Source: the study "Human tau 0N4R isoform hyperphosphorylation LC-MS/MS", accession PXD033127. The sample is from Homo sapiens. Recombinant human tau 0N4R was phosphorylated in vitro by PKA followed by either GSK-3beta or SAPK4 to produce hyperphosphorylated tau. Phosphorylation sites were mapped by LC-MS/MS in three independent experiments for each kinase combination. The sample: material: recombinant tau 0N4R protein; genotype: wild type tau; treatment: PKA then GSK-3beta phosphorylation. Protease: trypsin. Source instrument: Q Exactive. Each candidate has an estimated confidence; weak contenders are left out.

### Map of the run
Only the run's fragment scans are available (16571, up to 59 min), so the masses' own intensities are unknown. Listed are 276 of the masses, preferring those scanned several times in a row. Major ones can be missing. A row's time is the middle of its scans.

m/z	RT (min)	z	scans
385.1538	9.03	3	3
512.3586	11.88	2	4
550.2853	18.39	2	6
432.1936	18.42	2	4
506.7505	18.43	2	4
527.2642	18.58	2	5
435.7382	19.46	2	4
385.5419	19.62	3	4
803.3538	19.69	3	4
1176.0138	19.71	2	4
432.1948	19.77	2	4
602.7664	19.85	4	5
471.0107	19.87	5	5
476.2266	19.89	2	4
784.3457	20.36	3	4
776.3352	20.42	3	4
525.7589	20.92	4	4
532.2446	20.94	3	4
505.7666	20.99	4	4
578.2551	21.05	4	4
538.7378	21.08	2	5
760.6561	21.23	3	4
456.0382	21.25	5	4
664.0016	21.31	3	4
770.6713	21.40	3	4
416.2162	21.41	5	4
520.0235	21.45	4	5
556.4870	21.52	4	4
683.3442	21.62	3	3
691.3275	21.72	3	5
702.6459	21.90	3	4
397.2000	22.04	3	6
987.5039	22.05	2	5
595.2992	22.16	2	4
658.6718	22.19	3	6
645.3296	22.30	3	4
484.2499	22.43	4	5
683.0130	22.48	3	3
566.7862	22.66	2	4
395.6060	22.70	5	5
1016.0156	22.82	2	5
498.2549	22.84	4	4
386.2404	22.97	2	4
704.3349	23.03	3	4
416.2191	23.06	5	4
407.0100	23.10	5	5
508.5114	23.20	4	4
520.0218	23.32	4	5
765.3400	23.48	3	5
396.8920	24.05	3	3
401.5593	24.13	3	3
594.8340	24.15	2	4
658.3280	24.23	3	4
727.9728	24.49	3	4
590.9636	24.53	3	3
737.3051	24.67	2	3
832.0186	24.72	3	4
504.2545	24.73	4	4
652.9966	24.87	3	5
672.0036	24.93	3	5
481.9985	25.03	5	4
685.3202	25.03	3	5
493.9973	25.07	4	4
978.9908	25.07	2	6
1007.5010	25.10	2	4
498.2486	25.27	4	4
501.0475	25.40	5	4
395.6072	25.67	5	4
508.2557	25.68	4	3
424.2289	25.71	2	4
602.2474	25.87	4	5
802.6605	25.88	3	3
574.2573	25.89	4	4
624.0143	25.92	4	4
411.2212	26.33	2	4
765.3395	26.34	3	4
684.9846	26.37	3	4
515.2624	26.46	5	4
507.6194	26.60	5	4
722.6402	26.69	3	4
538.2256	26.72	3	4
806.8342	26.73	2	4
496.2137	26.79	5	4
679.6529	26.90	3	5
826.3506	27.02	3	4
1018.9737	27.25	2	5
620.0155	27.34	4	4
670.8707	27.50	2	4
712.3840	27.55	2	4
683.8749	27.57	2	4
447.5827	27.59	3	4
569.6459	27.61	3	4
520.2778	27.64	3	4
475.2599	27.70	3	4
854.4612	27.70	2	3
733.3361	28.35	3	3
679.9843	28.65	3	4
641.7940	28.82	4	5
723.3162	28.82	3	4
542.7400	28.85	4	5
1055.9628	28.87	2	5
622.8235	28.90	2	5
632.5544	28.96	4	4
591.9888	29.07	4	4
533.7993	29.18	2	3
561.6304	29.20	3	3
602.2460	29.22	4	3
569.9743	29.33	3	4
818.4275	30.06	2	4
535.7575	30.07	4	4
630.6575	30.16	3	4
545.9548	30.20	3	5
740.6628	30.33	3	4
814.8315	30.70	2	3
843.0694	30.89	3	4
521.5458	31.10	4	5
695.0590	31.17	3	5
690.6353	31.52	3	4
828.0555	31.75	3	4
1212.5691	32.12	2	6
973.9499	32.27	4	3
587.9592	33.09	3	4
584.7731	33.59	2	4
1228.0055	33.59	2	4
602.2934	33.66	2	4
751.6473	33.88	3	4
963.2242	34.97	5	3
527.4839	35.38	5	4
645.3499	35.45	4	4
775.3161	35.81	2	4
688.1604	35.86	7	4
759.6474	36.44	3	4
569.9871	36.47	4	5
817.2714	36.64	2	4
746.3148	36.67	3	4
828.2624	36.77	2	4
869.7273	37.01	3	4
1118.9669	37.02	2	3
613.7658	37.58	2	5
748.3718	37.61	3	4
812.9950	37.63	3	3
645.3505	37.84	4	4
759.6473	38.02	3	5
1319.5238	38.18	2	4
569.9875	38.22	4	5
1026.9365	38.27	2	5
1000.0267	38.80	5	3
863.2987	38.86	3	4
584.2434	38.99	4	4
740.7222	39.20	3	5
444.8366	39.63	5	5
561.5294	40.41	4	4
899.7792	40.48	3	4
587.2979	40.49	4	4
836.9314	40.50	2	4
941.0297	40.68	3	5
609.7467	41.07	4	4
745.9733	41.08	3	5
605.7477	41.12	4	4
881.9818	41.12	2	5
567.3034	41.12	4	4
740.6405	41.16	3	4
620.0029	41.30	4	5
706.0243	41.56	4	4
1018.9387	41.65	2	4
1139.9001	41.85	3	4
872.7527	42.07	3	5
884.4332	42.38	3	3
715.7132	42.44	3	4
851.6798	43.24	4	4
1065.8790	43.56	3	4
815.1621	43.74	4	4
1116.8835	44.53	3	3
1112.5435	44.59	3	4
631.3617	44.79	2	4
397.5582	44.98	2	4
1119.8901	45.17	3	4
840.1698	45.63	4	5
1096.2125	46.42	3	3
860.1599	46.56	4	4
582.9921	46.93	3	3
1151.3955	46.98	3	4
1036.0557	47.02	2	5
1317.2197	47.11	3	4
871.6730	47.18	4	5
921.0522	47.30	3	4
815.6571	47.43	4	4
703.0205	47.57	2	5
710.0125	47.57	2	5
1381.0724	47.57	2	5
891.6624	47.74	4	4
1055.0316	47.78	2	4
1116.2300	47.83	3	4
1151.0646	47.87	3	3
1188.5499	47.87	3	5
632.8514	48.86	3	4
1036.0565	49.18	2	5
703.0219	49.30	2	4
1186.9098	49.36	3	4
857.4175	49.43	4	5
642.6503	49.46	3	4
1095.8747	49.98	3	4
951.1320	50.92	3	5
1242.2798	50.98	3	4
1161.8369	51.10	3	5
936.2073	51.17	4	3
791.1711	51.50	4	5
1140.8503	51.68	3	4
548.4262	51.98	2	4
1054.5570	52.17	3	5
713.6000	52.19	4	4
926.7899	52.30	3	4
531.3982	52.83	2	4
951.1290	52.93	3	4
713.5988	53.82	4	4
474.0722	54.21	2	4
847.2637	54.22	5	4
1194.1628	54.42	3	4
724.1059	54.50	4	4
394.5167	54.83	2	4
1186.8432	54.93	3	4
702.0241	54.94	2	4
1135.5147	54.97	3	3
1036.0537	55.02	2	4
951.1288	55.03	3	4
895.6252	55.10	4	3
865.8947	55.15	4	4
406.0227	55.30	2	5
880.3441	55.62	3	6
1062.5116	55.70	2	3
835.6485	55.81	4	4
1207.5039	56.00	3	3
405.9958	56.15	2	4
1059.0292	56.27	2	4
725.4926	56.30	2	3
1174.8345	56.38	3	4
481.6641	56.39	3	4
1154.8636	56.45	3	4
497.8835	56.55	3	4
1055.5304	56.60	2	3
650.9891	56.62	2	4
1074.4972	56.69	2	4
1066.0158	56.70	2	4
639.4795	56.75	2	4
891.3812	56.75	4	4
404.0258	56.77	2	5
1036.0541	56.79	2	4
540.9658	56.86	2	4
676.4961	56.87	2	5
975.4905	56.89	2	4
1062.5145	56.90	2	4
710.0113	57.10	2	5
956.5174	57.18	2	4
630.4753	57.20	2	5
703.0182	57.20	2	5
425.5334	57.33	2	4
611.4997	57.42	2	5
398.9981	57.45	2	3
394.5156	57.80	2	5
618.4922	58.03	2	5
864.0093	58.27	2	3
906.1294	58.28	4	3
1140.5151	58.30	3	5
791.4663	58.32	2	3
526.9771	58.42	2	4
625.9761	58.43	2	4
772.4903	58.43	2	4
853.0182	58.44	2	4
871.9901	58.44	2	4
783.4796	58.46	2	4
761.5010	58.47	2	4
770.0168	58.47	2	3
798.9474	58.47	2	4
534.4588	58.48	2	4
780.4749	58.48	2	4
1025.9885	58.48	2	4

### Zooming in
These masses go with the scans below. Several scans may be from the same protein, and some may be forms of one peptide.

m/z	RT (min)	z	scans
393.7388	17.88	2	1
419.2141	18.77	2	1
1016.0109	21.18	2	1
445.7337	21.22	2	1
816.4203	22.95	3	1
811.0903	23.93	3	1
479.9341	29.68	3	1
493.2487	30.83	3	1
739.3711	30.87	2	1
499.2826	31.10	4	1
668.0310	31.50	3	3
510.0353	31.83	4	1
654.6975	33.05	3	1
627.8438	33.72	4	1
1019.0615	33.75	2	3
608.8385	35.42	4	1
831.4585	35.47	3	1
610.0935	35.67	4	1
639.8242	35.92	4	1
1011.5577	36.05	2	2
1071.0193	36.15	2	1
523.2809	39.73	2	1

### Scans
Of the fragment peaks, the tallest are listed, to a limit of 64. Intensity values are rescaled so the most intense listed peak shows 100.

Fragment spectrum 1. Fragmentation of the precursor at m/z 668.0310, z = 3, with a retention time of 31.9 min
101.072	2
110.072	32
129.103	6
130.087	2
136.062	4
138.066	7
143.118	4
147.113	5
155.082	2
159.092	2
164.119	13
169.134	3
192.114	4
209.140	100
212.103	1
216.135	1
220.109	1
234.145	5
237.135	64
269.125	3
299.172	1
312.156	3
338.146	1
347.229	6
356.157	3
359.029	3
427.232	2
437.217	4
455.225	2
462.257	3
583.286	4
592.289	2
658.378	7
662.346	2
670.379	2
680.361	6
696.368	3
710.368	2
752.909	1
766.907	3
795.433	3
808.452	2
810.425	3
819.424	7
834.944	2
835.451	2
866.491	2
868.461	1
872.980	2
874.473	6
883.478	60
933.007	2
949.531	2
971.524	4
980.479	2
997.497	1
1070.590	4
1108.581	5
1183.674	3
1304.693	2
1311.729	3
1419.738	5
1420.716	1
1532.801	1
Marked peaks:
ion	m/z
immonium Q	101.072
immonium H	110.072
y1-H2O	129.103
y1-NH3	130.087
y1	147.113
int PG	155.082
a2	209.140
int PGG	212.103
y2-H2O	216.135
y2	234.145
b2	237.135
int PGGG	269.125
y3	347.229
int PGGGS	356.157
int PGGGSV	455.225
b7	592.289
precursor-NH3+++	662.346
y6	680.361
y7	808.452
y16++	834.944
y16++ iso1	835.451
y17-H2O++	874.473
y17++	883.478
y18++	933.007
y8	971.524
y9	1070.590
y10	1183.674
y11	1311.729
Interpretation: HVPGGGSVQIVYKPVDLSK with a sodium ion in place of a proton (+21.982 Da); the site is not settled [good, 90%]
From: Microtubule-associated protein tau (MAPT, P10636)

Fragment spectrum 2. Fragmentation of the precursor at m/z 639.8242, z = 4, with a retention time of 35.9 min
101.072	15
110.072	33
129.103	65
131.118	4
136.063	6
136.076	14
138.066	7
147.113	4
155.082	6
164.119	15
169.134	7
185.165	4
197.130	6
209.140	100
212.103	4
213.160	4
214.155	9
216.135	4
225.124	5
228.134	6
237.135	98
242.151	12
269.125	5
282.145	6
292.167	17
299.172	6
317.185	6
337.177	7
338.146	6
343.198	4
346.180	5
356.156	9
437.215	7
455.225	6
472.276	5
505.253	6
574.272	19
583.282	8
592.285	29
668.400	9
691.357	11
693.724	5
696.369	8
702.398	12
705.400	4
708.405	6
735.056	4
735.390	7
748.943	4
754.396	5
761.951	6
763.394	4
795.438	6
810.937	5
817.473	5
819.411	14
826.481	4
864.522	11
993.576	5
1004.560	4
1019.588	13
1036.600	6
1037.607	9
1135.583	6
Marked peaks:
ion	m/z
immonium Q	101.072
immonium H	110.072
y1-H2O	129.103
immonium Y	136.076
y1	147.113
int PG	155.082
int VP-CO	169.134
int IV-CO	185.165
int VP	197.130
a2	209.140
int PGG	212.103
int IV	213.160
int QI-CO	214.155
y2-H3PO4	216.135
int VQ	228.134
b2	237.135
int QI	242.151
int PGGG	269.125
int YK	292.167
y3-H3PO4	317.185
b8-H2O++	337.177
b8++	346.180
int PGGGS	356.156
int PGGGSV	455.225
b6	505.253
b7-H2O	574.272
b7	592.285
b8	691.357
b9	819.411
y10-H3PO4	1135.583
Interpretation: HVPGGGSVQIVYKPVDLS[Phospho]KVTS[Phospho]K with an M+1 precursor [tentative, 60%]; or HVPGGGSVQIVYKPVDLS[Phospho]KVT[Phospho]SK with an M+1 precursor [speculative, 20%]
From: Microtubule-associated protein tau (MAPT, P10636), if the peptide is right

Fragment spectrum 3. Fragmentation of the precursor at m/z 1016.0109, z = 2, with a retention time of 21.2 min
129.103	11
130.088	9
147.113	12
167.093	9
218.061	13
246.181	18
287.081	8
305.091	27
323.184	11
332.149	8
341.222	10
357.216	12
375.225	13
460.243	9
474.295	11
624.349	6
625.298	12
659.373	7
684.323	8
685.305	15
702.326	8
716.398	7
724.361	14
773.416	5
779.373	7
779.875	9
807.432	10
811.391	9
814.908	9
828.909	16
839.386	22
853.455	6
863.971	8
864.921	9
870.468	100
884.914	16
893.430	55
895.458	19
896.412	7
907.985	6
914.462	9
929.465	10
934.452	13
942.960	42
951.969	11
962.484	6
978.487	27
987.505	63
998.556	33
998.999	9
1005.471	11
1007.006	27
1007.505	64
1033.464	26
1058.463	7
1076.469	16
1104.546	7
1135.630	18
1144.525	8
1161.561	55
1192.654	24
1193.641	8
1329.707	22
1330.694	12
Marked peaks:
ion	m/z
y1-H2O	129.103
y1-NH3	130.088
y1	147.113
b2	218.061
y2	246.181
b3-H2O	287.081
b3	305.091
int H[Carbamidomethyl]K	323.184
int HH[Carbamidomethyl]	332.149
y3-H2O	357.216
y3	375.225
int HH[Carbamidomethyl]K	460.243
y4	474.295
y6	659.373
b7-H2O	684.323
b7-NH3	685.305
b7	702.326
y7	716.398
y8	773.416
b15++	779.373
b15++ iso1	779.875
y15++	807.432
a8	811.391
b16++	828.909
b8	839.386
y9-NH3	853.455
y16++	863.971
y9	870.468
b17-NH3++	884.914
b17++	893.430
b18-NH3++	934.452
b18++	942.960
y10	998.556
a9	1005.471
precursor-H2O++	1007.006
precursor-NH3++	1007.505
b9	1033.464
b10-NH3	1144.525
b10	1161.561
y11	1192.654
y12	1329.707
Interpretation: C[Carbamidomethyl]GSLGNIHH[Carbamidomethyl]KPGGGQVEVK [tentative, 50%]; or C[Carbamidomethyl]GSLGNIH[Carbamidomethyl]HKPGGGQVEVK [speculative, 25%]
From: Microtubule-associated protein tau (MAPT, P10636), if the peptide is right

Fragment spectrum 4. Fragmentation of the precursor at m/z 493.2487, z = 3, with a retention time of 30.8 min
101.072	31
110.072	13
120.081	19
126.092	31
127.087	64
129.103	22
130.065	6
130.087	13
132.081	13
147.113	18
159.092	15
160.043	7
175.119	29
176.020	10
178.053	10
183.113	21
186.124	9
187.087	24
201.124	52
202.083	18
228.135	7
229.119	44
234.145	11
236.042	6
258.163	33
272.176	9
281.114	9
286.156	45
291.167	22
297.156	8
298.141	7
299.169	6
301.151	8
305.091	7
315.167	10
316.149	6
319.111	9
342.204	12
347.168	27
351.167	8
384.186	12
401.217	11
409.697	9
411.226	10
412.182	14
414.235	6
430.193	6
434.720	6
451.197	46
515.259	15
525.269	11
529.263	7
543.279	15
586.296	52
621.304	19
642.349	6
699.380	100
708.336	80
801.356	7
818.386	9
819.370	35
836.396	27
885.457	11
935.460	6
Marked peaks:
ion	m/z
immonium Q	101.072
immonium K(ac)-NH3	126.092
y1-H2O	129.103
y1-NH3	130.087
y1	147.113
a2	201.124
b2	229.119
y2	234.145
y3	291.167
int LSN-H2O	297.156
int DLS-H2O	298.141
int SNV	301.151
int C[Carbamidomethyl]GS	305.091
int LSN	315.167
int DLS	316.149
b3	342.204
y7-H2O++	409.697
b4-H2O	411.226
int LSNV	414.235
int DLSN	430.193
y4	451.197
b5-H2O	525.269
b5	543.279
y5	621.304
b6	642.349
y6	708.336
y7-H2O	818.386
y7-NH3	819.370
y7	836.396
y8	935.460
Interpretation: LDLSNVQSK[Acetyl]C[Carbamidomethyl]GSK [good, 90%]
From: Microtubule-associated protein tau (MAPT, P10636)

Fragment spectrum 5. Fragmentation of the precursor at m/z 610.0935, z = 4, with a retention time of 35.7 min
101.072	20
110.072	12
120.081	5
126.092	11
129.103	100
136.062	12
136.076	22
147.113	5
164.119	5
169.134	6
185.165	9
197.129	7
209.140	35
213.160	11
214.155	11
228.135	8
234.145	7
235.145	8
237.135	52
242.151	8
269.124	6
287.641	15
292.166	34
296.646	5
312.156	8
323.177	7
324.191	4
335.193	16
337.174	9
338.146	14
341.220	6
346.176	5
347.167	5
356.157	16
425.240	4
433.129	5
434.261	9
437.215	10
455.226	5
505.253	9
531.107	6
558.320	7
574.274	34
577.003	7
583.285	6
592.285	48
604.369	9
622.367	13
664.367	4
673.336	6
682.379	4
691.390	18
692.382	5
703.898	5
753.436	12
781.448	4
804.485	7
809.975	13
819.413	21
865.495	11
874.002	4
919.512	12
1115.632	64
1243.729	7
Against scan 1, the neutral mass is about 435.27 Da heavier. The peaks in common include that scan's b2, b7, y1 and y2. Moved by the same mass: scan 1's y6 to 1115.632 (y10 here), y7 to 1243.729 (y11 here).
Marked peaks:
ion	m/z
immonium Q	101.072
immonium H	110.072
immonium K(ac)-NH3	126.092
y1-H2O	129.103
immonium Y	136.076
y1	147.113
int VP-CO	169.134
int IV-CO	185.165
int VP	197.129
a2	209.140
int IV	213.160
int QI-CO	214.155
int VQ	228.135
y2	234.145
b2	237.135
int QI	242.151
int PGGG	269.124
b7-H2O++	287.641
int YK	292.166
b7++	296.646
int PVD	312.156
y3	335.193
b8-H2O++	337.174
int VQI	341.220
int PGGGS	356.157
int PVDL	425.240
y4	434.261
int PGGGSV	455.226
b6	505.253
y10++	558.320
b7-H2O	574.274
b7	592.285
y5	604.369
y11++	622.367
b8-H2O	673.336
int PVDLSK[Acetyl]	682.379
y12++	703.898
y13++	753.436
y7	804.485
y14++	809.975
b9	819.413
y15-NH3++	865.495
y15++	874.002
y8	919.512
y10	1115.632
y11	1243.729
Interpretation: HVPGGGSVQIVYKPVDLSK[Acetyl]VTSK [good, 90%]
From: Microtubule-associated protein tau (MAPT, P10636)

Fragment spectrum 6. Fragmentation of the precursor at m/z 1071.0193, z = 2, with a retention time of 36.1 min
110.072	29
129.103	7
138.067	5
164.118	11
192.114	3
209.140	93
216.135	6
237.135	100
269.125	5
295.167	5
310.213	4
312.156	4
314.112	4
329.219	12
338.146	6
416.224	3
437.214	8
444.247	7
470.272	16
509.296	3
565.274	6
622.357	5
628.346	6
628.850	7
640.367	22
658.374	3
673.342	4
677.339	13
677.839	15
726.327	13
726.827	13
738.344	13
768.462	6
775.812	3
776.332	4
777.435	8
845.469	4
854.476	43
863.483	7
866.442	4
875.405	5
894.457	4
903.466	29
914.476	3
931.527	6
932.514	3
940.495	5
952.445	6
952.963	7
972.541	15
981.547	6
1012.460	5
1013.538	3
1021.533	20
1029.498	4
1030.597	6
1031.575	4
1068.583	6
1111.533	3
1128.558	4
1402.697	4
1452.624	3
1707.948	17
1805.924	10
Marked peaks:
ion	m/z
immonium H	110.072
y1-H2O	129.103
a2	209.140
y2-H3PO4	216.135
b2	237.135
int PGGG	269.125
int PVD	312.156
y2	314.112
y3-H3PO4	329.219
y4-H3PO4	444.247
y6-H3PO4	640.367
b8-H3PO4	673.342
y6	738.344
y7-H3PO4	768.462
y7	866.442
y15++	875.405
y17-H3PO4++	903.466
b10-H3PO4	914.476
y8-H3PO4	931.527
y17++	952.445
b10	1012.460
b11-H3PO4	1013.538
precursor-H3PO4++	1021.533
y8	1029.498
y9-H3PO4	1030.597
b11	1111.533
y9	1128.558
b13	1402.697
y17-H3PO4	1805.924
Interpretation: HVPGGGS[Phospho]VQIVYKPVDLS[Phospho]K with an M+1 precursor [firm, 99%]
From: Microtubule-associated protein tau (MAPT, P10636)

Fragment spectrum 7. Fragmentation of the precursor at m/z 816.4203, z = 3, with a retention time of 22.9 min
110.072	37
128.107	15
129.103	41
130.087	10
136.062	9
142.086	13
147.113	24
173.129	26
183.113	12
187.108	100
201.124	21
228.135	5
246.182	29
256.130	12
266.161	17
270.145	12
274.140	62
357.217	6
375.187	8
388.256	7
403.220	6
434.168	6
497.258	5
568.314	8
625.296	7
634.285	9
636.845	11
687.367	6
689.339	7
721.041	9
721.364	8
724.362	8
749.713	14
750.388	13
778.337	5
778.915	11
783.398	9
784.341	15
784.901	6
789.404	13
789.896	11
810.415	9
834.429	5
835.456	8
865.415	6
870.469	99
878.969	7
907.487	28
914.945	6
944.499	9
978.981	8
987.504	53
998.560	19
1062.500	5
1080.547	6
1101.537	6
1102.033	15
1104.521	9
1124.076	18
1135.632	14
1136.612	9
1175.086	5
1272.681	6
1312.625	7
Marked peaks:
ion	m/z
immonium H	110.072
y1-H2O	129.103
y1-NH3	130.087
y1	147.113
a2	173.129
b2-H2O	183.113
b2	201.124
int NI	228.135
y2	246.182
int SK[Carboxymethyl]-H2O	256.130
int HK	266.161
b3-H2O	270.145
int SK[Carboxymethyl]	274.140
y3-H2O	357.217
int TSK[Carboxymethyl]	375.187
int HHK	403.220
int SK[Carboxymethyl]C[Carbamidomethyl]	434.168
y11++	568.314
b5	634.285
y12++	636.845
y21+++	749.713
b7	778.337
y15++	778.915
y22+++	783.398
b14++	789.404
precursor-H2O+++	810.415
y16++	835.456
y9	870.469
y17++	878.969
y18++	907.487
b18-NH3++	914.945
b19-NH3++	978.981
y19++	987.504
y10	998.560
b10	1062.500
y20++	1080.547
b21++	1101.537
y21++	1124.076
y11	1135.632
y12	1272.681
b12	1312.625
Interpretation: VTSK[Carboxymethyl]C[Carbamidomethyl]GSLGNIHHKPGGGQVEVK [fair, 75%]
From: Microtubule-associated protein tau (MAPT, P10636), if the peptide is right

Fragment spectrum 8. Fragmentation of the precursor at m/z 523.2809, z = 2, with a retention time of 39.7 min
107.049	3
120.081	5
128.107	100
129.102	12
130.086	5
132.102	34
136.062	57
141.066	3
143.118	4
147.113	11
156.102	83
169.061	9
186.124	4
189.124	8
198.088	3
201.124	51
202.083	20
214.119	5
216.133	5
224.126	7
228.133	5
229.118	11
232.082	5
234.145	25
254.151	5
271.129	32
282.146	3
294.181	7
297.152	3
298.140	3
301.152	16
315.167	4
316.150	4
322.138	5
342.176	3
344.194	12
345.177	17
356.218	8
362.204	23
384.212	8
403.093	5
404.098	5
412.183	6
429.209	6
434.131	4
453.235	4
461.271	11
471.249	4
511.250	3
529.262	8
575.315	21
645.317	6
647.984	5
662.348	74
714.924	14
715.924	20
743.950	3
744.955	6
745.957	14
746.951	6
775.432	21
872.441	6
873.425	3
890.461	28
Marked peaks:
ion	m/z
a1	128.107
y1-H2O	129.102
y1-NH3	130.086
y1	147.113
b1	156.102
int NV-CO	186.124
int LS	201.124
int SN	202.083
int NV	214.119
y2-H2O	216.133
int VQ	228.133
int DL	229.118
y2	234.145
b2	271.129
int DLS-H2O	298.140
int SNV	301.152
int LSN	315.167
int DLS	316.150
int NVQ	342.176
y3-H2O	344.194
y3-NH3	345.177
a3	356.218
y3	362.204
b3	384.212
int SNVQ	429.209
b4-H2O	453.235
y4	461.271
b4	471.249
y5	575.315
y6-NH3	645.317
y6	662.348
y7	775.432
y8-H2O	872.441
y8-NH3	873.425
y8	890.461
Interpretation: [Acetyl]-LDLSNVQSK [good, 90%]
From: Microtubule-associated protein tau (MAPT, P10636)

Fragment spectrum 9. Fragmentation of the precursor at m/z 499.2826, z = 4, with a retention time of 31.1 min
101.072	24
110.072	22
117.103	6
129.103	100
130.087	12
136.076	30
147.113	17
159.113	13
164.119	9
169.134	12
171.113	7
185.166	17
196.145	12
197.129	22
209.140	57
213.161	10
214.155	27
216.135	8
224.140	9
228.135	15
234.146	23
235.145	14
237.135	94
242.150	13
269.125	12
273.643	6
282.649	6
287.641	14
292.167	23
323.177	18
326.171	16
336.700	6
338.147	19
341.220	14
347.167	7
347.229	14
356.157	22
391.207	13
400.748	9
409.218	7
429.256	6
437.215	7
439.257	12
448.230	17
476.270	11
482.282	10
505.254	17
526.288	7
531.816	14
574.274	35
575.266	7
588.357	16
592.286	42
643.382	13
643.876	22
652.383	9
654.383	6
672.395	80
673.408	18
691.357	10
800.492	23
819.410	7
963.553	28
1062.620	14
Marked peaks: none made
Interpretation: unassigned

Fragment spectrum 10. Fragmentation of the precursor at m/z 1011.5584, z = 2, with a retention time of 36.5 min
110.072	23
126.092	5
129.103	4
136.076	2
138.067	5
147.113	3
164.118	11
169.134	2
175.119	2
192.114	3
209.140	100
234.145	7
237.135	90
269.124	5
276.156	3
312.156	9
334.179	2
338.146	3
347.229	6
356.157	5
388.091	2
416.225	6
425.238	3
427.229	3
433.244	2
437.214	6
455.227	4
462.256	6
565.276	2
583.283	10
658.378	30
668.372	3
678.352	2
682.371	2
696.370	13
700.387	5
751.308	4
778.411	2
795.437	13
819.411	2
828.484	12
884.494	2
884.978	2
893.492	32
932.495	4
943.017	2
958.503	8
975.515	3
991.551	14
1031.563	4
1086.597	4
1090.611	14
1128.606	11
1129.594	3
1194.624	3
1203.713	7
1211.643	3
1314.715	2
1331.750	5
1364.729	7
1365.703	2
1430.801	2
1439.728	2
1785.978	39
Compared with scan 5, the neutral mass is about 415.24 Da lighter. The peaks in common include that scan's b2, b9, y1 and y2. Moved by the same mass: scan 5's y11 to 828.484 (y7 here).
Marked peaks:
ion	m/z
immonium H	110.072
immonium K(ac)-NH3	126.092
y1-H2O	129.103
immonium Y	136.076
y1	147.113
a2	209.140
y2	234.145
b2	237.135
int PGGG	269.124
int PVD	312.156
int YK[Acetyl]	334.179
y3	347.229
int PGGGS	356.157
int PVDL	425.238
int VYK[Acetyl]	433.244
int PGGGSV	455.227
y4	462.256
y6	658.378
b9	819.411
y7	828.484
y17-H2O++	884.494
y17-NH3++	884.978
y17++	893.492
b10	932.495
y18++	943.017
y8	991.551
b11	1031.563
y9	1090.611
b12	1194.624
y11-NH3	1314.715
y11	1331.750
b13	1364.729
y17	1785.978
Interpretation: HVPGGGSVQIVYK[Acetyl]PVDLSK [good, 90%]
From: Microtubule-associated protein tau (MAPT, P10636)

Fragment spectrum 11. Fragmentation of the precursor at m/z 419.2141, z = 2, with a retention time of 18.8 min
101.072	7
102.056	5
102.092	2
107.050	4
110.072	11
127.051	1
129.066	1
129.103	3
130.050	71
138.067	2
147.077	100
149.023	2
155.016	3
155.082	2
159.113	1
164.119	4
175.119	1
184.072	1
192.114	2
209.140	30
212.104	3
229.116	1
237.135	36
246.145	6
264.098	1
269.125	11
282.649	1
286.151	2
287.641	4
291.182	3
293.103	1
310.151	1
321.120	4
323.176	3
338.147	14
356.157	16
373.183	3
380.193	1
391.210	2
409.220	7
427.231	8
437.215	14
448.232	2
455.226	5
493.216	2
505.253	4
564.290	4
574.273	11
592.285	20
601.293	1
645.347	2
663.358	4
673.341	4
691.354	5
Against scan 1, this peptide measures about 1164.66 Da lighter. The peaks in common include that scan's b2 and b7. Shifted by that mass: that scan's y11 to 147.077 (y1 here).
Marked peaks:
ion	m/z
immonium Q	101.072
immonium H	110.072
y1-H2O	129.066
y1-NH3	130.050
y1	147.077
int PG	155.082
a2	209.140
int PGG	212.104
y2-NH3	229.116
b2	237.135
y2	246.145
int PGGG	269.125
b7-H2O++	287.641
int PGGGS	356.157
b4	391.210
b5	448.232
int PGGGSV	455.226
b6	505.253
a7	564.290
b7-H2O	574.273
b7	592.285
y7	601.293
a8	663.358
b8-H2O	673.341
b8	691.354
Interpretation: HVPGGGSVQ [firm, 99%]
From: Microtubule-associated protein tau (MAPT, P10636)

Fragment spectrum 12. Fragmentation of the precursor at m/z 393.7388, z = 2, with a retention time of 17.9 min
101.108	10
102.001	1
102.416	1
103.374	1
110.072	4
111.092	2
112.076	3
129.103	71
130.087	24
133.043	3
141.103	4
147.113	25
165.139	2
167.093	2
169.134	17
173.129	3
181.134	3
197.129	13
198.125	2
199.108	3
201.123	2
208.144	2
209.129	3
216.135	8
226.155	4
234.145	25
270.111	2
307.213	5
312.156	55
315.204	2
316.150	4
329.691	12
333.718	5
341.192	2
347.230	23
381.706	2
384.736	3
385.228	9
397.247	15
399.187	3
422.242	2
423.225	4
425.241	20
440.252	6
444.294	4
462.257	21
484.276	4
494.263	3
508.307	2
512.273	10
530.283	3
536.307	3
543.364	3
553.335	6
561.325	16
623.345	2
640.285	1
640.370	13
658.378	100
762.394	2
Compared with scan 1, the neutral mass is about 1215.61 Da lighter. The peaks in common include scan 1's y1, y2 and y3.
Marked peaks:
ion	m/z
a1	101.108
y1-H2O	129.103
y1-NH3	130.087
y1	147.113
int PV-CO	169.134
int LS-CO	173.129
int PV	197.129
int LS	201.123
b2-H2O	208.144
b2-NH3	209.129
y2-H2O	216.135
b2	226.155
y2	234.145
b3-H2O	307.213
int PVD	312.156
int DLS	316.150
y6++	329.691
y3	347.230
precursor-H2O++	384.736
precursor-NH3++	385.228
b4-H2O	422.242
b4-NH3	423.225
int PVDL	425.241
b4	440.252
y4	462.257
int PVDLS	512.273
b5-NH3	536.307
b5	553.335
y5	561.325
b6-NH3	623.345
b6	640.370
y6	658.378
Interpretation: KPVDLSK [firm, 99%]
From: Microtubule-associated protein tau (MAPT, P10636)

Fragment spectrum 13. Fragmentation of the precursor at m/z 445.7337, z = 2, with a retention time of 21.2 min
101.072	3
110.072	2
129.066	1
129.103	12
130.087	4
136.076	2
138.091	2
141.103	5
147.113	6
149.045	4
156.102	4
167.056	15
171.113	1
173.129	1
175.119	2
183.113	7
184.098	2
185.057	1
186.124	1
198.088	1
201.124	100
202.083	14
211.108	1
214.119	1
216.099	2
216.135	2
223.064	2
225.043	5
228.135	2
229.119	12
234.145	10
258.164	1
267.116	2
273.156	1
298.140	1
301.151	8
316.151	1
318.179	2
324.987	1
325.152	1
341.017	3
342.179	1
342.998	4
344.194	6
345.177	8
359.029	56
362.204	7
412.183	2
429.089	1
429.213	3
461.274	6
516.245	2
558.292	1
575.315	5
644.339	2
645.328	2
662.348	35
Compared with scan 8, this peptide measures about 155.09 Da lighter. Recurring here: that scan's y1, y2, y3, y4, y5 and y6. Shifted by that mass: that scan's b3 to 229.119 (b2 here), b4 to 316.151 (b3 here).
Marked peaks:
ion	m/z
immonium Q	101.072
y1-H2O	129.103
y1-NH3	130.087
y1	147.113
int NV-CO	186.124
int QS-H2O	198.088
a2	201.124
int SN	202.083
b2-H2O	211.108
int NV	214.119
int QS	216.099
y2-H2O	216.135
int VQ	228.135
b2	229.119
y2	234.145
b3-H2O	298.140
int SNV	301.151
b3	316.151
int NVQ	342.179
y3-H2O	344.194
y3-NH3	345.177
y3	362.204
b4-H2O	412.183
int SNVQ	429.213
y4	461.274
y5-NH3	558.292
y5	575.315
y6-H2O	644.339
y6-NH3	645.328
y6	662.348
Interpretation: DLSNVQSK [firm, 99%]
From: Microtubule-associated protein tau (MAPT, P10636)

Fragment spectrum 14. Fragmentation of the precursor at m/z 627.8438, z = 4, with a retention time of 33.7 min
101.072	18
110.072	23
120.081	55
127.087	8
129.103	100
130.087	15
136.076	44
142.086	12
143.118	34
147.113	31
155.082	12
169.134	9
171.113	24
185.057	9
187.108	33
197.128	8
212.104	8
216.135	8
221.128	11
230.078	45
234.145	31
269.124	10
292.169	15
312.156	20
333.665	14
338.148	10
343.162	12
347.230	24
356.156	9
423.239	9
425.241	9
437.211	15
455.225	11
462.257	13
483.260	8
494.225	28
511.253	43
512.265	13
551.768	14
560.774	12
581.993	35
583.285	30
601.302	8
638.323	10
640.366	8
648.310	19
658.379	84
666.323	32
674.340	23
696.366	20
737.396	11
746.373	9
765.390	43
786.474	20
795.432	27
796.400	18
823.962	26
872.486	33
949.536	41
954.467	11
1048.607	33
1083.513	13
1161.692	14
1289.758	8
Against scan 12, the neutral mass is about 1721.88 Da heavier. Recurring here: that scan's y1, y2, y3, y4 and y6.
Marked peaks:
ion	m/z
immonium Q	101.072
immonium H	110.072
int PG-CO	127.087
y1-H2O	129.103
y1-NH3	130.087
immonium Y	136.076
y1	147.113
int PG	155.082
int VP-CO	169.134
int SV	187.108
int VP	197.128
int PGG	212.104
y2-H2O	216.135
b2	230.078
y2	234.145
int PGGG	269.124
int YK	292.169
int PVD	312.156
b5++	333.665
b3	343.162
y3	347.230
int PGGGS	356.156
int K[Carboxymethyl]HV	423.239
int PVDL	425.241
int PGGGSV	455.225
y4	462.257
b4-H2O	511.253
b11-H2O++	551.768
b11++	560.774
y17+++	581.993
b12-H2O++	601.302
a5	638.323
y6-H2O	640.366
b5-H2O	648.310
y6	658.379
b5	666.323
b13++	674.340
a6	737.396
b6	765.390
y7	786.474
y16++	823.962
y17++	872.486
y8	949.536
y9	1048.607
y10	1161.692
y11	1289.758
Interpretation: DNIK[Carboxymethyl]HVPGGGSVQIVYKPVDLSK [fair, 75%]
From: Microtubule-associated protein tau (MAPT, P10636), if the peptide is right

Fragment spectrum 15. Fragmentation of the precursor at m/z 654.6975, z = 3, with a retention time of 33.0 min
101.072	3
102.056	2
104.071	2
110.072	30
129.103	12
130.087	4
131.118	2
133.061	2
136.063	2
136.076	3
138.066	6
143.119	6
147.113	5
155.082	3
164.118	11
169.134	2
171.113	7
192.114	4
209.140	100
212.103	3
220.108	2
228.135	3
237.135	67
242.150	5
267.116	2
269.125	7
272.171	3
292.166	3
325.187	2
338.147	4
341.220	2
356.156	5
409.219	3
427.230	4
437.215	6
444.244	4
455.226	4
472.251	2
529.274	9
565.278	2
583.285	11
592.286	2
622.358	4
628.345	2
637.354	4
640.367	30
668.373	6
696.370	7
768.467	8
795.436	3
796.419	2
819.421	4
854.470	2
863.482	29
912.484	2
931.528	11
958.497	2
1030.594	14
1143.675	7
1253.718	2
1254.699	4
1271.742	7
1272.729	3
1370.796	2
Marked peaks:
ion	m/z
immonium Q	101.072
immonium H	110.072
y1-H2O	129.103
y1-NH3	130.087
immonium Y	136.076
y1	147.113
int PG	155.082
a2	209.140
int PGG	212.103
int VQ	228.135
b2	237.135
int QI	242.150
int PGGG	269.125
int YK	292.166
int VQI	341.220
int PGGGS	356.156
y4	444.244
int PGGGSV	455.226
b7	592.286
y6-H2O	622.358
y6	640.367
y7	768.467
b9	819.421
y17-H2O++	854.470
y17++	863.482
y8	931.528
y9	1030.594
y10	1143.675
y11-H2O	1253.718
y11-NH3	1254.699
y11	1271.742
y12	1370.796
Interpretation: HVPGGGSVQIVYKPVDLS[Dehydrated]K [tentative, 45%]; or HVPGGGSVQIVYKPVD[Dehydrated]LSK [tentative, 40%]
From: Microtubule-associated protein tau (MAPT, P10636)

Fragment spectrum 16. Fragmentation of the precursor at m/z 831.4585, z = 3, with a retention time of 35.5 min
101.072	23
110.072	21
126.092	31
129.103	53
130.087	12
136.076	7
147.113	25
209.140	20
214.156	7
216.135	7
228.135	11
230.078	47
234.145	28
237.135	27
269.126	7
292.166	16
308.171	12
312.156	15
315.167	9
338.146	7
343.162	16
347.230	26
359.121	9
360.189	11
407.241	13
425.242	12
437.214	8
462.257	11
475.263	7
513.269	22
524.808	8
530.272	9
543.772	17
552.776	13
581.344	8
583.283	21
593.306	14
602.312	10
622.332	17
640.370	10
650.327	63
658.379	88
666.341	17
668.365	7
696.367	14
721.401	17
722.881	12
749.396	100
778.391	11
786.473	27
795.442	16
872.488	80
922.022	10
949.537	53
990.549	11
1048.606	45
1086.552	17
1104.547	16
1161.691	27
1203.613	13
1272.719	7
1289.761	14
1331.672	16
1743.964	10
Compared with scan 10, the neutral mass is about 470.25 Da heavier. The peaks in common include that scan's y1, y2, y3, y4 and y6.
Marked peaks:
ion	m/z
immonium Q	101.072
immonium H	110.072
immonium K(ac)-NH3	126.092
y1-H2O	129.103
y1-NH3	130.087
immonium Y	136.076
y1	147.113
int HV-CO	209.140
y2-H2O	216.135
int NI	228.135
b2	230.078
y2	234.145
int HV	237.135
int PGGG	269.126
int YK	292.166
int K[Acetyl]H	308.171
int PVD	312.156
a3	315.167
b3	343.162
y3	347.230
int K[Acetyl]HV	407.241
int PVDL	425.242
y4	462.257
b4	513.269
y9++	524.808
b11-H2O++	543.772
b11++	552.776
y10++	581.344
b12-H2O++	593.306
b12++	602.312
a5	622.332
y6-H2O	640.370
b5	650.327
y6	658.379
b13++	666.341
a6	721.401
b14++	722.881
b6	749.396
y7	786.473
y17++	872.488
y18++	922.022
y8	949.537
y19++	990.549
y9	1048.606
b11	1104.547
y10	1161.691
b12	1203.613
y11-NH3	1272.719
b13	1331.672
y17	1743.964
Interpretation: DNIK[Acetyl]HVPGGGSVQIVYKPVDLSK [good, 90%]
From: Microtubule-associated protein tau (MAPT, P10636)

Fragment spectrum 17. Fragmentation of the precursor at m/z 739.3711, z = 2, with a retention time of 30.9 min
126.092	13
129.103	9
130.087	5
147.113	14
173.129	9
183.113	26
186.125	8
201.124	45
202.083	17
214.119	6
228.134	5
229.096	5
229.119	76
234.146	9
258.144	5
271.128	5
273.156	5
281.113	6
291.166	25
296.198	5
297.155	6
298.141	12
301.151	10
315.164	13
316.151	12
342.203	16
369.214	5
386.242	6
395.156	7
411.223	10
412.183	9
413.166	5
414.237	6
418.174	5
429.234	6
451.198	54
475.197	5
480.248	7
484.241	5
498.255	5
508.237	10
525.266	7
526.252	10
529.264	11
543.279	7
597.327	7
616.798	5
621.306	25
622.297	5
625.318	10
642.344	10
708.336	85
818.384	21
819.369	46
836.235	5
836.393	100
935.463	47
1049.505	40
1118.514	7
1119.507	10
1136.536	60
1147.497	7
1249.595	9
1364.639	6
Same neutral mass as scan 4, in a different charge state and at about the same time. Shared peaks include that scan's y1, y2, y3, y4, y5, y6, y7 and y8.
Marked peaks:
ion	m/z
immonium K(ac)-NH3	126.092
y1-H2O	129.103
y1-NH3	130.087
y1	147.113
int NV-CO	186.125
a2	201.124
int SN	202.083
int NV	214.119
int VQ	228.134
b2	229.119
y2	234.146
int SK[Acetyl]	258.144
y3-H2O	273.156
y3	291.166
int LSN-H2O	297.155
int DLS-H2O	298.141
int SNV	301.151
int LSN	315.164
int DLS	316.151
b3	342.203
b4-H2O	411.223
int LSNV	414.237
int SK[Acetyl]C[Carbamidomethyl]	418.174
b4	429.234
y4	451.198
int SK[Acetyl]C[Carbamidomethyl]G	475.197
b5-NH3	526.252
b5	543.279
y11-NH3++	616.798
y5	621.306
y11++	625.318
b6	642.344
y6	708.336
y7-H2O	818.384
y7-NH3	819.369
y7	836.393
y8	935.463
y9	1049.505
y10-NH3	1119.507
y10	1136.536
y12	1364.639
Interpretation: LDLSNVQSK[Acetyl]C[Carbamidomethyl]GSK [good, 90%]
From: Microtubule-associated protein tau (MAPT, P10636)

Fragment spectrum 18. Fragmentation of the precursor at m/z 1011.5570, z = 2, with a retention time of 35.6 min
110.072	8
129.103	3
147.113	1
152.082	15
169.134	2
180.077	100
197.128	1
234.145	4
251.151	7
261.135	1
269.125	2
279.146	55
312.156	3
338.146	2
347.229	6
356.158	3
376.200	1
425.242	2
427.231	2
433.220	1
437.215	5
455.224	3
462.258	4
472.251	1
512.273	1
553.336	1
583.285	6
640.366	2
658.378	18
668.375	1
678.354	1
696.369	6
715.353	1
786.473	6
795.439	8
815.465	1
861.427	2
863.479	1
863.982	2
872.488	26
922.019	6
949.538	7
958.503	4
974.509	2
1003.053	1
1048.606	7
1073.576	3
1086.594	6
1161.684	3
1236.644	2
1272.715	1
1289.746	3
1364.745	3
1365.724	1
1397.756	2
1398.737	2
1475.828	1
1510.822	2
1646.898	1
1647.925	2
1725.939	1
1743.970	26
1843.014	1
The same precursor as scan 10. A modification may sit on another residue here, which would move the fragments between the two sites. Shared peaks include that scan's b13, y1, y2, y3, y4 and y6.
Marked peaks:
ion	m/z
immonium H	110.072
y1-H2O	129.103
y1	147.113
a1	152.082
int VP-CO	169.134
b1	180.077
int VP	197.128
y2	234.145
a2	251.151
b2-H2O	261.135
int PGGG	269.125
b2	279.146
int PVD	312.156
y3	347.229
int PGGGS	356.158
b3	376.200
int PVDL	425.242
b4	433.220
int PGGGSV	455.224
y4	462.258
int PVDLS	512.273
y6-H2O	640.366
y6	658.378
b8-H2O	715.353
y7	786.473
b9	861.427
y17-H2O++	863.479
y17-NH3++	863.982
y17++	872.488
y18++	922.019
y8	949.538
b10	974.509
precursor-NH3++	1003.053
y9	1048.606
b11	1073.576
y10	1161.684
b12	1236.644
y11-NH3	1272.715
y11	1289.746
b13	1364.745
y16	1646.898
y17-H2O	1725.939
y17	1743.970
y18	1843.014
Interpretation: [Acetyl]-HVPGGGSVQIVYKPVDLSK [good, 85%]
From: Microtubule-associated protein tau (MAPT, P10636)

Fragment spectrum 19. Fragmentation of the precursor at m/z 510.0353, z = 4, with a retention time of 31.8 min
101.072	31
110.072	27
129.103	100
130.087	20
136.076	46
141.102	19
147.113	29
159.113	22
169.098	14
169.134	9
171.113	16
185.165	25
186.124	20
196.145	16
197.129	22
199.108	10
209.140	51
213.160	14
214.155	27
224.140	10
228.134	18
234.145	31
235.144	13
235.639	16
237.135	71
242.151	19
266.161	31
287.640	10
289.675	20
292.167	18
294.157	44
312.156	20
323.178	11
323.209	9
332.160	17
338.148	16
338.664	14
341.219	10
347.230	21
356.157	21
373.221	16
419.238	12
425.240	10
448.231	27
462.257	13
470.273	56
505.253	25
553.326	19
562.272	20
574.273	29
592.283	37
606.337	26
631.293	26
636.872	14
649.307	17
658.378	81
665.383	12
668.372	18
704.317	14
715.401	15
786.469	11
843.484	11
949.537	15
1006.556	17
Marked peaks: none made
Interpretation: not identified

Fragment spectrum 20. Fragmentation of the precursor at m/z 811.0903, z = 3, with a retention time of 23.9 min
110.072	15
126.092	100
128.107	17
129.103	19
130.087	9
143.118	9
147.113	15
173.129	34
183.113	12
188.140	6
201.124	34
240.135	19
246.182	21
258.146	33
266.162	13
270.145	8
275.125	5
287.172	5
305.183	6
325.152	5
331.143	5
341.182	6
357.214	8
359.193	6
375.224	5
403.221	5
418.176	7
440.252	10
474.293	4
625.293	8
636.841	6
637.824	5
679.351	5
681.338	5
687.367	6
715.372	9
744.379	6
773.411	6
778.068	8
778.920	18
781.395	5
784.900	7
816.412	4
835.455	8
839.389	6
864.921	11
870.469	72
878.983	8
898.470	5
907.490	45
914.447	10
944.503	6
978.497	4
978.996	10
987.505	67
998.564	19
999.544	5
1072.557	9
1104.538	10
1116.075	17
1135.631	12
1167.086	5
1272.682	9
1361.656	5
Marked peaks:
ion	m/z
immonium H	110.072
immonium K(ac)-NH3	126.092
y1-H2O	129.103
y1-NH3	130.087
immonium K(ac)	143.118
y1	147.113
a2	173.129
b2-H2O	183.113
b2	201.124
int SK[Acetyl]-H2O	240.135
y2	246.182
int SK[Acetyl]	258.146
int HK	266.162
b3-H2O	270.145
int HH	275.125
int K[Acetyl]C[Carbamidomethyl]	331.143
int TSK[Acetyl]-H2O	341.182
y3-H2O	357.214
int TSK[Acetyl]	359.193
y3	375.224
int HHK	403.221
int SK[Acetyl]C[Carbamidomethyl]	418.176
b4-H2O	440.252
y4	474.293
y12++	636.841
y20+++	715.372
y8	773.411
y22+++	778.068
y15++	778.920
b14++	781.395
y16++	835.455
y9	870.469
y17++	878.983
y18++	907.490
b9-H2O	914.447
y19-H2O++	978.497
y19-NH3++	978.996
y19++	987.505
y10	998.564
y20++	1072.557
y21++	1116.075
y11	1135.631
y12	1272.682
Interpretation: VTSK[Acetyl]C[Carbamidomethyl]GSLGNIHHKPGGGQVEVK [good, 90%]
From: Microtubule-associated protein tau (MAPT, P10636)

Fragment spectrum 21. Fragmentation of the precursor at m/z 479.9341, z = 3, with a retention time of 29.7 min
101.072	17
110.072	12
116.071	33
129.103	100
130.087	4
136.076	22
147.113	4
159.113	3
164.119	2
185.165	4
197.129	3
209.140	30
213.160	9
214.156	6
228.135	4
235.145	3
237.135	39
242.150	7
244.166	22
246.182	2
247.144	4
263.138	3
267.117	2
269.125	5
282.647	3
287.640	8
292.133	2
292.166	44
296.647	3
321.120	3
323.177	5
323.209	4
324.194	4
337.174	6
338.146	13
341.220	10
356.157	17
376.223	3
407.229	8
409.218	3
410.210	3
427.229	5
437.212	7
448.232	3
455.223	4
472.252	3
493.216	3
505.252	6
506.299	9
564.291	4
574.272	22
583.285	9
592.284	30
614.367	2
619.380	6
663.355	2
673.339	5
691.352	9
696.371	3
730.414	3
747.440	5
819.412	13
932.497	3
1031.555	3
Relative to scan 11, this peptide measures about 600.37 Da heavier. Recurring here: that scan's b2, b5, b6, b7 and b8. Moved by the same mass: scan 11's y1 to 747.440 (y6 here).
Marked peaks:
ion	m/z
immonium Q	101.072
immonium H	110.072
y1	116.071
immonium Y	136.076
int IV-CO	185.165
int VP	197.129
a2	209.140
int IV	213.160
int QI-CO	214.156
int VQ	228.135
int VY-CO	235.145
b2	237.135
int QI	242.150
y2	244.166
int VY	263.138
int PGGG	269.125
b7-H2O++	287.640
int YK	292.166
b7++	296.647
b8-H2O++	337.174
int VQI	341.220
int PGGGS	356.157
int IVY	376.223
y3	407.229
b9++	410.210
b5	448.232
int PGGGSV	455.223
b6	505.252
y4	506.299
a7	564.291
b7-H2O	574.272
b7	592.284
y5	619.380
a8	663.355
b8-H2O	673.339
b8	691.352
y6-NH3	730.414
y6	747.440
b9	819.412
b10	932.497
b11	1031.555
Interpretation: HVPGGGSVQIVYKP [firm, 99%]
From: Microtubule-associated protein tau (MAPT, P10636)

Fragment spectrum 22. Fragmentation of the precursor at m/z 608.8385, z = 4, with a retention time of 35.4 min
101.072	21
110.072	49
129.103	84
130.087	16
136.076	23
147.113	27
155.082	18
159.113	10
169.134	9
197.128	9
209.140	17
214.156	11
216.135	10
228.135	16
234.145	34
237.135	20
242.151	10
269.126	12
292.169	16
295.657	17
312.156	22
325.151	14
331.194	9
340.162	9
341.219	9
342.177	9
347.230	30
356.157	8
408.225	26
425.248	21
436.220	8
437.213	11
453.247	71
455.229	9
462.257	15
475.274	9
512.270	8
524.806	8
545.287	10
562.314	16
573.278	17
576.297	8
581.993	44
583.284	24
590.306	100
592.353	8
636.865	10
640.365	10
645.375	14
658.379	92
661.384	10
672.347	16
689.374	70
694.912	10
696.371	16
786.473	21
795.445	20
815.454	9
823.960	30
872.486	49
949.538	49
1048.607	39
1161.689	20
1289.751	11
Relative to scan 16, this peptide measures about 60.03 Da lighter. The peaks in common include scan 16's y4, y6, y7, y8, y9, y9++, y10 and y17++. Moved by the same mass: that scan's b4 to 453.247, b5 to 590.306, b6 to 689.374.
Marked peaks:
ion	m/z
immonium Q	101.072
immonium H	110.072
y1-H2O	129.103
y1-NH3	130.087
immonium Y	136.076
y1	147.113
int PG	155.082
int VP-CO	169.134
int VP	197.128
int HV-CO	209.140
int QI-CO	214.156
y2-H2O	216.135
int NI	228.135
y2	234.145
int HV	237.135
int QI	242.151
int PGGG	269.126
b5++	295.657
int PVD	312.156
b3	325.151
int VQI	341.219
y3	347.230
int PGGGS	356.157
b4-NH3	436.220
b4	453.247
int PGGGSV	455.229
y4	462.257
y8++	475.274
int PVDLS	512.270
y9++	524.806
a5	562.314
b5-NH3	573.278
y17+++	581.993
b5	590.306
y11-NH3++	636.865
y6-H2O	640.365
y11++	645.375
y6	658.379
a6	661.384
b6-NH3	672.347
b6	689.374
y12++	694.912
y7	786.473
y15++	795.445
y16-NH3++	815.454
y16++	823.960
y17++	872.486
y8	949.538
y9	1048.607
y10	1161.689
y11	1289.751
Interpretation: D[Dehydrated]NIKHVPGGGSVQIVYKPVDLSK [fair, 80%]
From: Microtubule-associated protein tau (MAPT, P10636), if the peptide is right

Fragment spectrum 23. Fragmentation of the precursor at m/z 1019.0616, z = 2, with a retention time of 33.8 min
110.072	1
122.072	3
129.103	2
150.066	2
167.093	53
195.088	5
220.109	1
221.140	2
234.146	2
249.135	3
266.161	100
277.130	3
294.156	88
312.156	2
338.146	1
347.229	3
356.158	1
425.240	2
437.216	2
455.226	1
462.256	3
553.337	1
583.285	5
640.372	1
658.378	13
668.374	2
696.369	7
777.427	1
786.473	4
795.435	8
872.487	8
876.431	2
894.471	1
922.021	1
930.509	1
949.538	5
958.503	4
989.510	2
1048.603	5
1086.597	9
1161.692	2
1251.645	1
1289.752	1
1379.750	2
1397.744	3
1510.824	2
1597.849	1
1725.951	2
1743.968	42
Against scan 10, the neutral mass is about 15.01 Da heavier. Recurring here: that scan's y2, y3, y4 and y6. Shifted by that mass: that scan's b13 to 1379.750.
Marked peaks:
ion	m/z
immonium H	110.072
y1-H2O	129.103
a1	167.093
b1	195.088
y2	234.146
a2	266.161
b2	294.156
int PVD	312.156
y3	347.229
int PGGGS	356.158
int PVDL	425.240
int PGGGSV	455.226
y4	462.256
y6-H2O	640.372
y6	658.378
y7	786.473
y17++	872.487
b9	876.431
y18++	922.021
y8	949.538
b10	989.510
y9	1048.603
y10	1161.692
b12	1251.645
y11	1289.752
b13	1379.750
y17-H2O	1725.951
y17	1743.968
Interpretation: [Carbamidomethyl]-HVPGGGSVQIVYKPVDLSK [tentative, 50%]; or H[Carbamidomethyl]VPGGGSVQIVYKPVDLSK [tentative, 40%]
From: Microtubule-associated protein tau (MAPT, P10636)

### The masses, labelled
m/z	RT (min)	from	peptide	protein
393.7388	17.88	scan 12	KPVDLSK	MAPT
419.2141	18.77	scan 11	HVPGGGSVQ	MAPT
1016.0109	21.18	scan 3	C[Carbamidomethyl]GSLGNIHH[Carbamidomethyl]KPGGGQVEVK (uncertain)	MAPT, if the peptide is right
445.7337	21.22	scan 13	DLSNVQSK	MAPT
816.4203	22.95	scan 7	VTSK[Carboxymethyl]C[Carbamidomethyl]GSLGNIHHKPGGGQVEVK (uncertain)	MAPT, if the peptide is right
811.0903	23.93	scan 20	VTSK[Acetyl]C[Carbamidomethyl]GSLGNIHHKPGGGQVEVK	MAPT
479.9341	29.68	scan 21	HVPGGGSVQIVYKP	MAPT
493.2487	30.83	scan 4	LDLSNVQSK[Acetyl]C[Carbamidomethyl]GSK	MAPT
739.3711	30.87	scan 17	LDLSNVQSK[Acetyl]C[Carbamidomethyl]GSK	MAPT
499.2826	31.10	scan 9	no label	-
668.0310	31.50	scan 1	HVPGGGSVQIVYKPVDLSK with a sodium ion in place of a proton (+21.982 Da); the site is not settled	MAPT
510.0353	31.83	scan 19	no label	-
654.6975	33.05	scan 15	HVPGGGSVQIVYKPVDLS[Dehydrated]K (site uncertain)	MAPT
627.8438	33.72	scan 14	DNIK[Carboxymethyl]HVPGGGSVQIVYKPVDLSK (uncertain)	MAPT, if the peptide is right
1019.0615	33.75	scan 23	[Carbamidomethyl]-HVPGGGSVQIVYKPVDLSK (site uncertain)	MAPT
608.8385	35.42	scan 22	D[Dehydrated]NIKHVPGGGSVQIVYKPVDLSK (uncertain)	MAPT, if the peptide is right
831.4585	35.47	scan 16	DNIK[Acetyl]HVPGGGSVQIVYKPVDLSK	MAPT
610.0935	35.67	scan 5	HVPGGGSVQIVYKPVDLSK[Acetyl]VTSK	MAPT
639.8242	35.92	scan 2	HVPGGGSVQIVYKPVDLS[Phospho]KVTS[Phospho]K with an M+1 precursor (uncertain)	MAPT, if the peptide is right
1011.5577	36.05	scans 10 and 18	HVPGGGSVQIVYK[Acetyl]PVDLSK	MAPT
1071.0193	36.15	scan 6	HVPGGGS[Phospho]VQIVYKPVDLS[Phospho]K with an M+1 precursor	MAPT
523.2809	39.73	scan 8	[Acetyl]-LDLSNVQSK	MAPT

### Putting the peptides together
- Scans 1, 4, 5, 6, 8, 10, 11, 12, 13, 15, 16, 17, 18, 20, 21 and 23: 10 peptides of Microtubule-associated protein tau (MAPT, P10636). These scans cover residues 599-657 of its 758 residues. Scans 2, 3, 7, 14 and 22 may belong here too.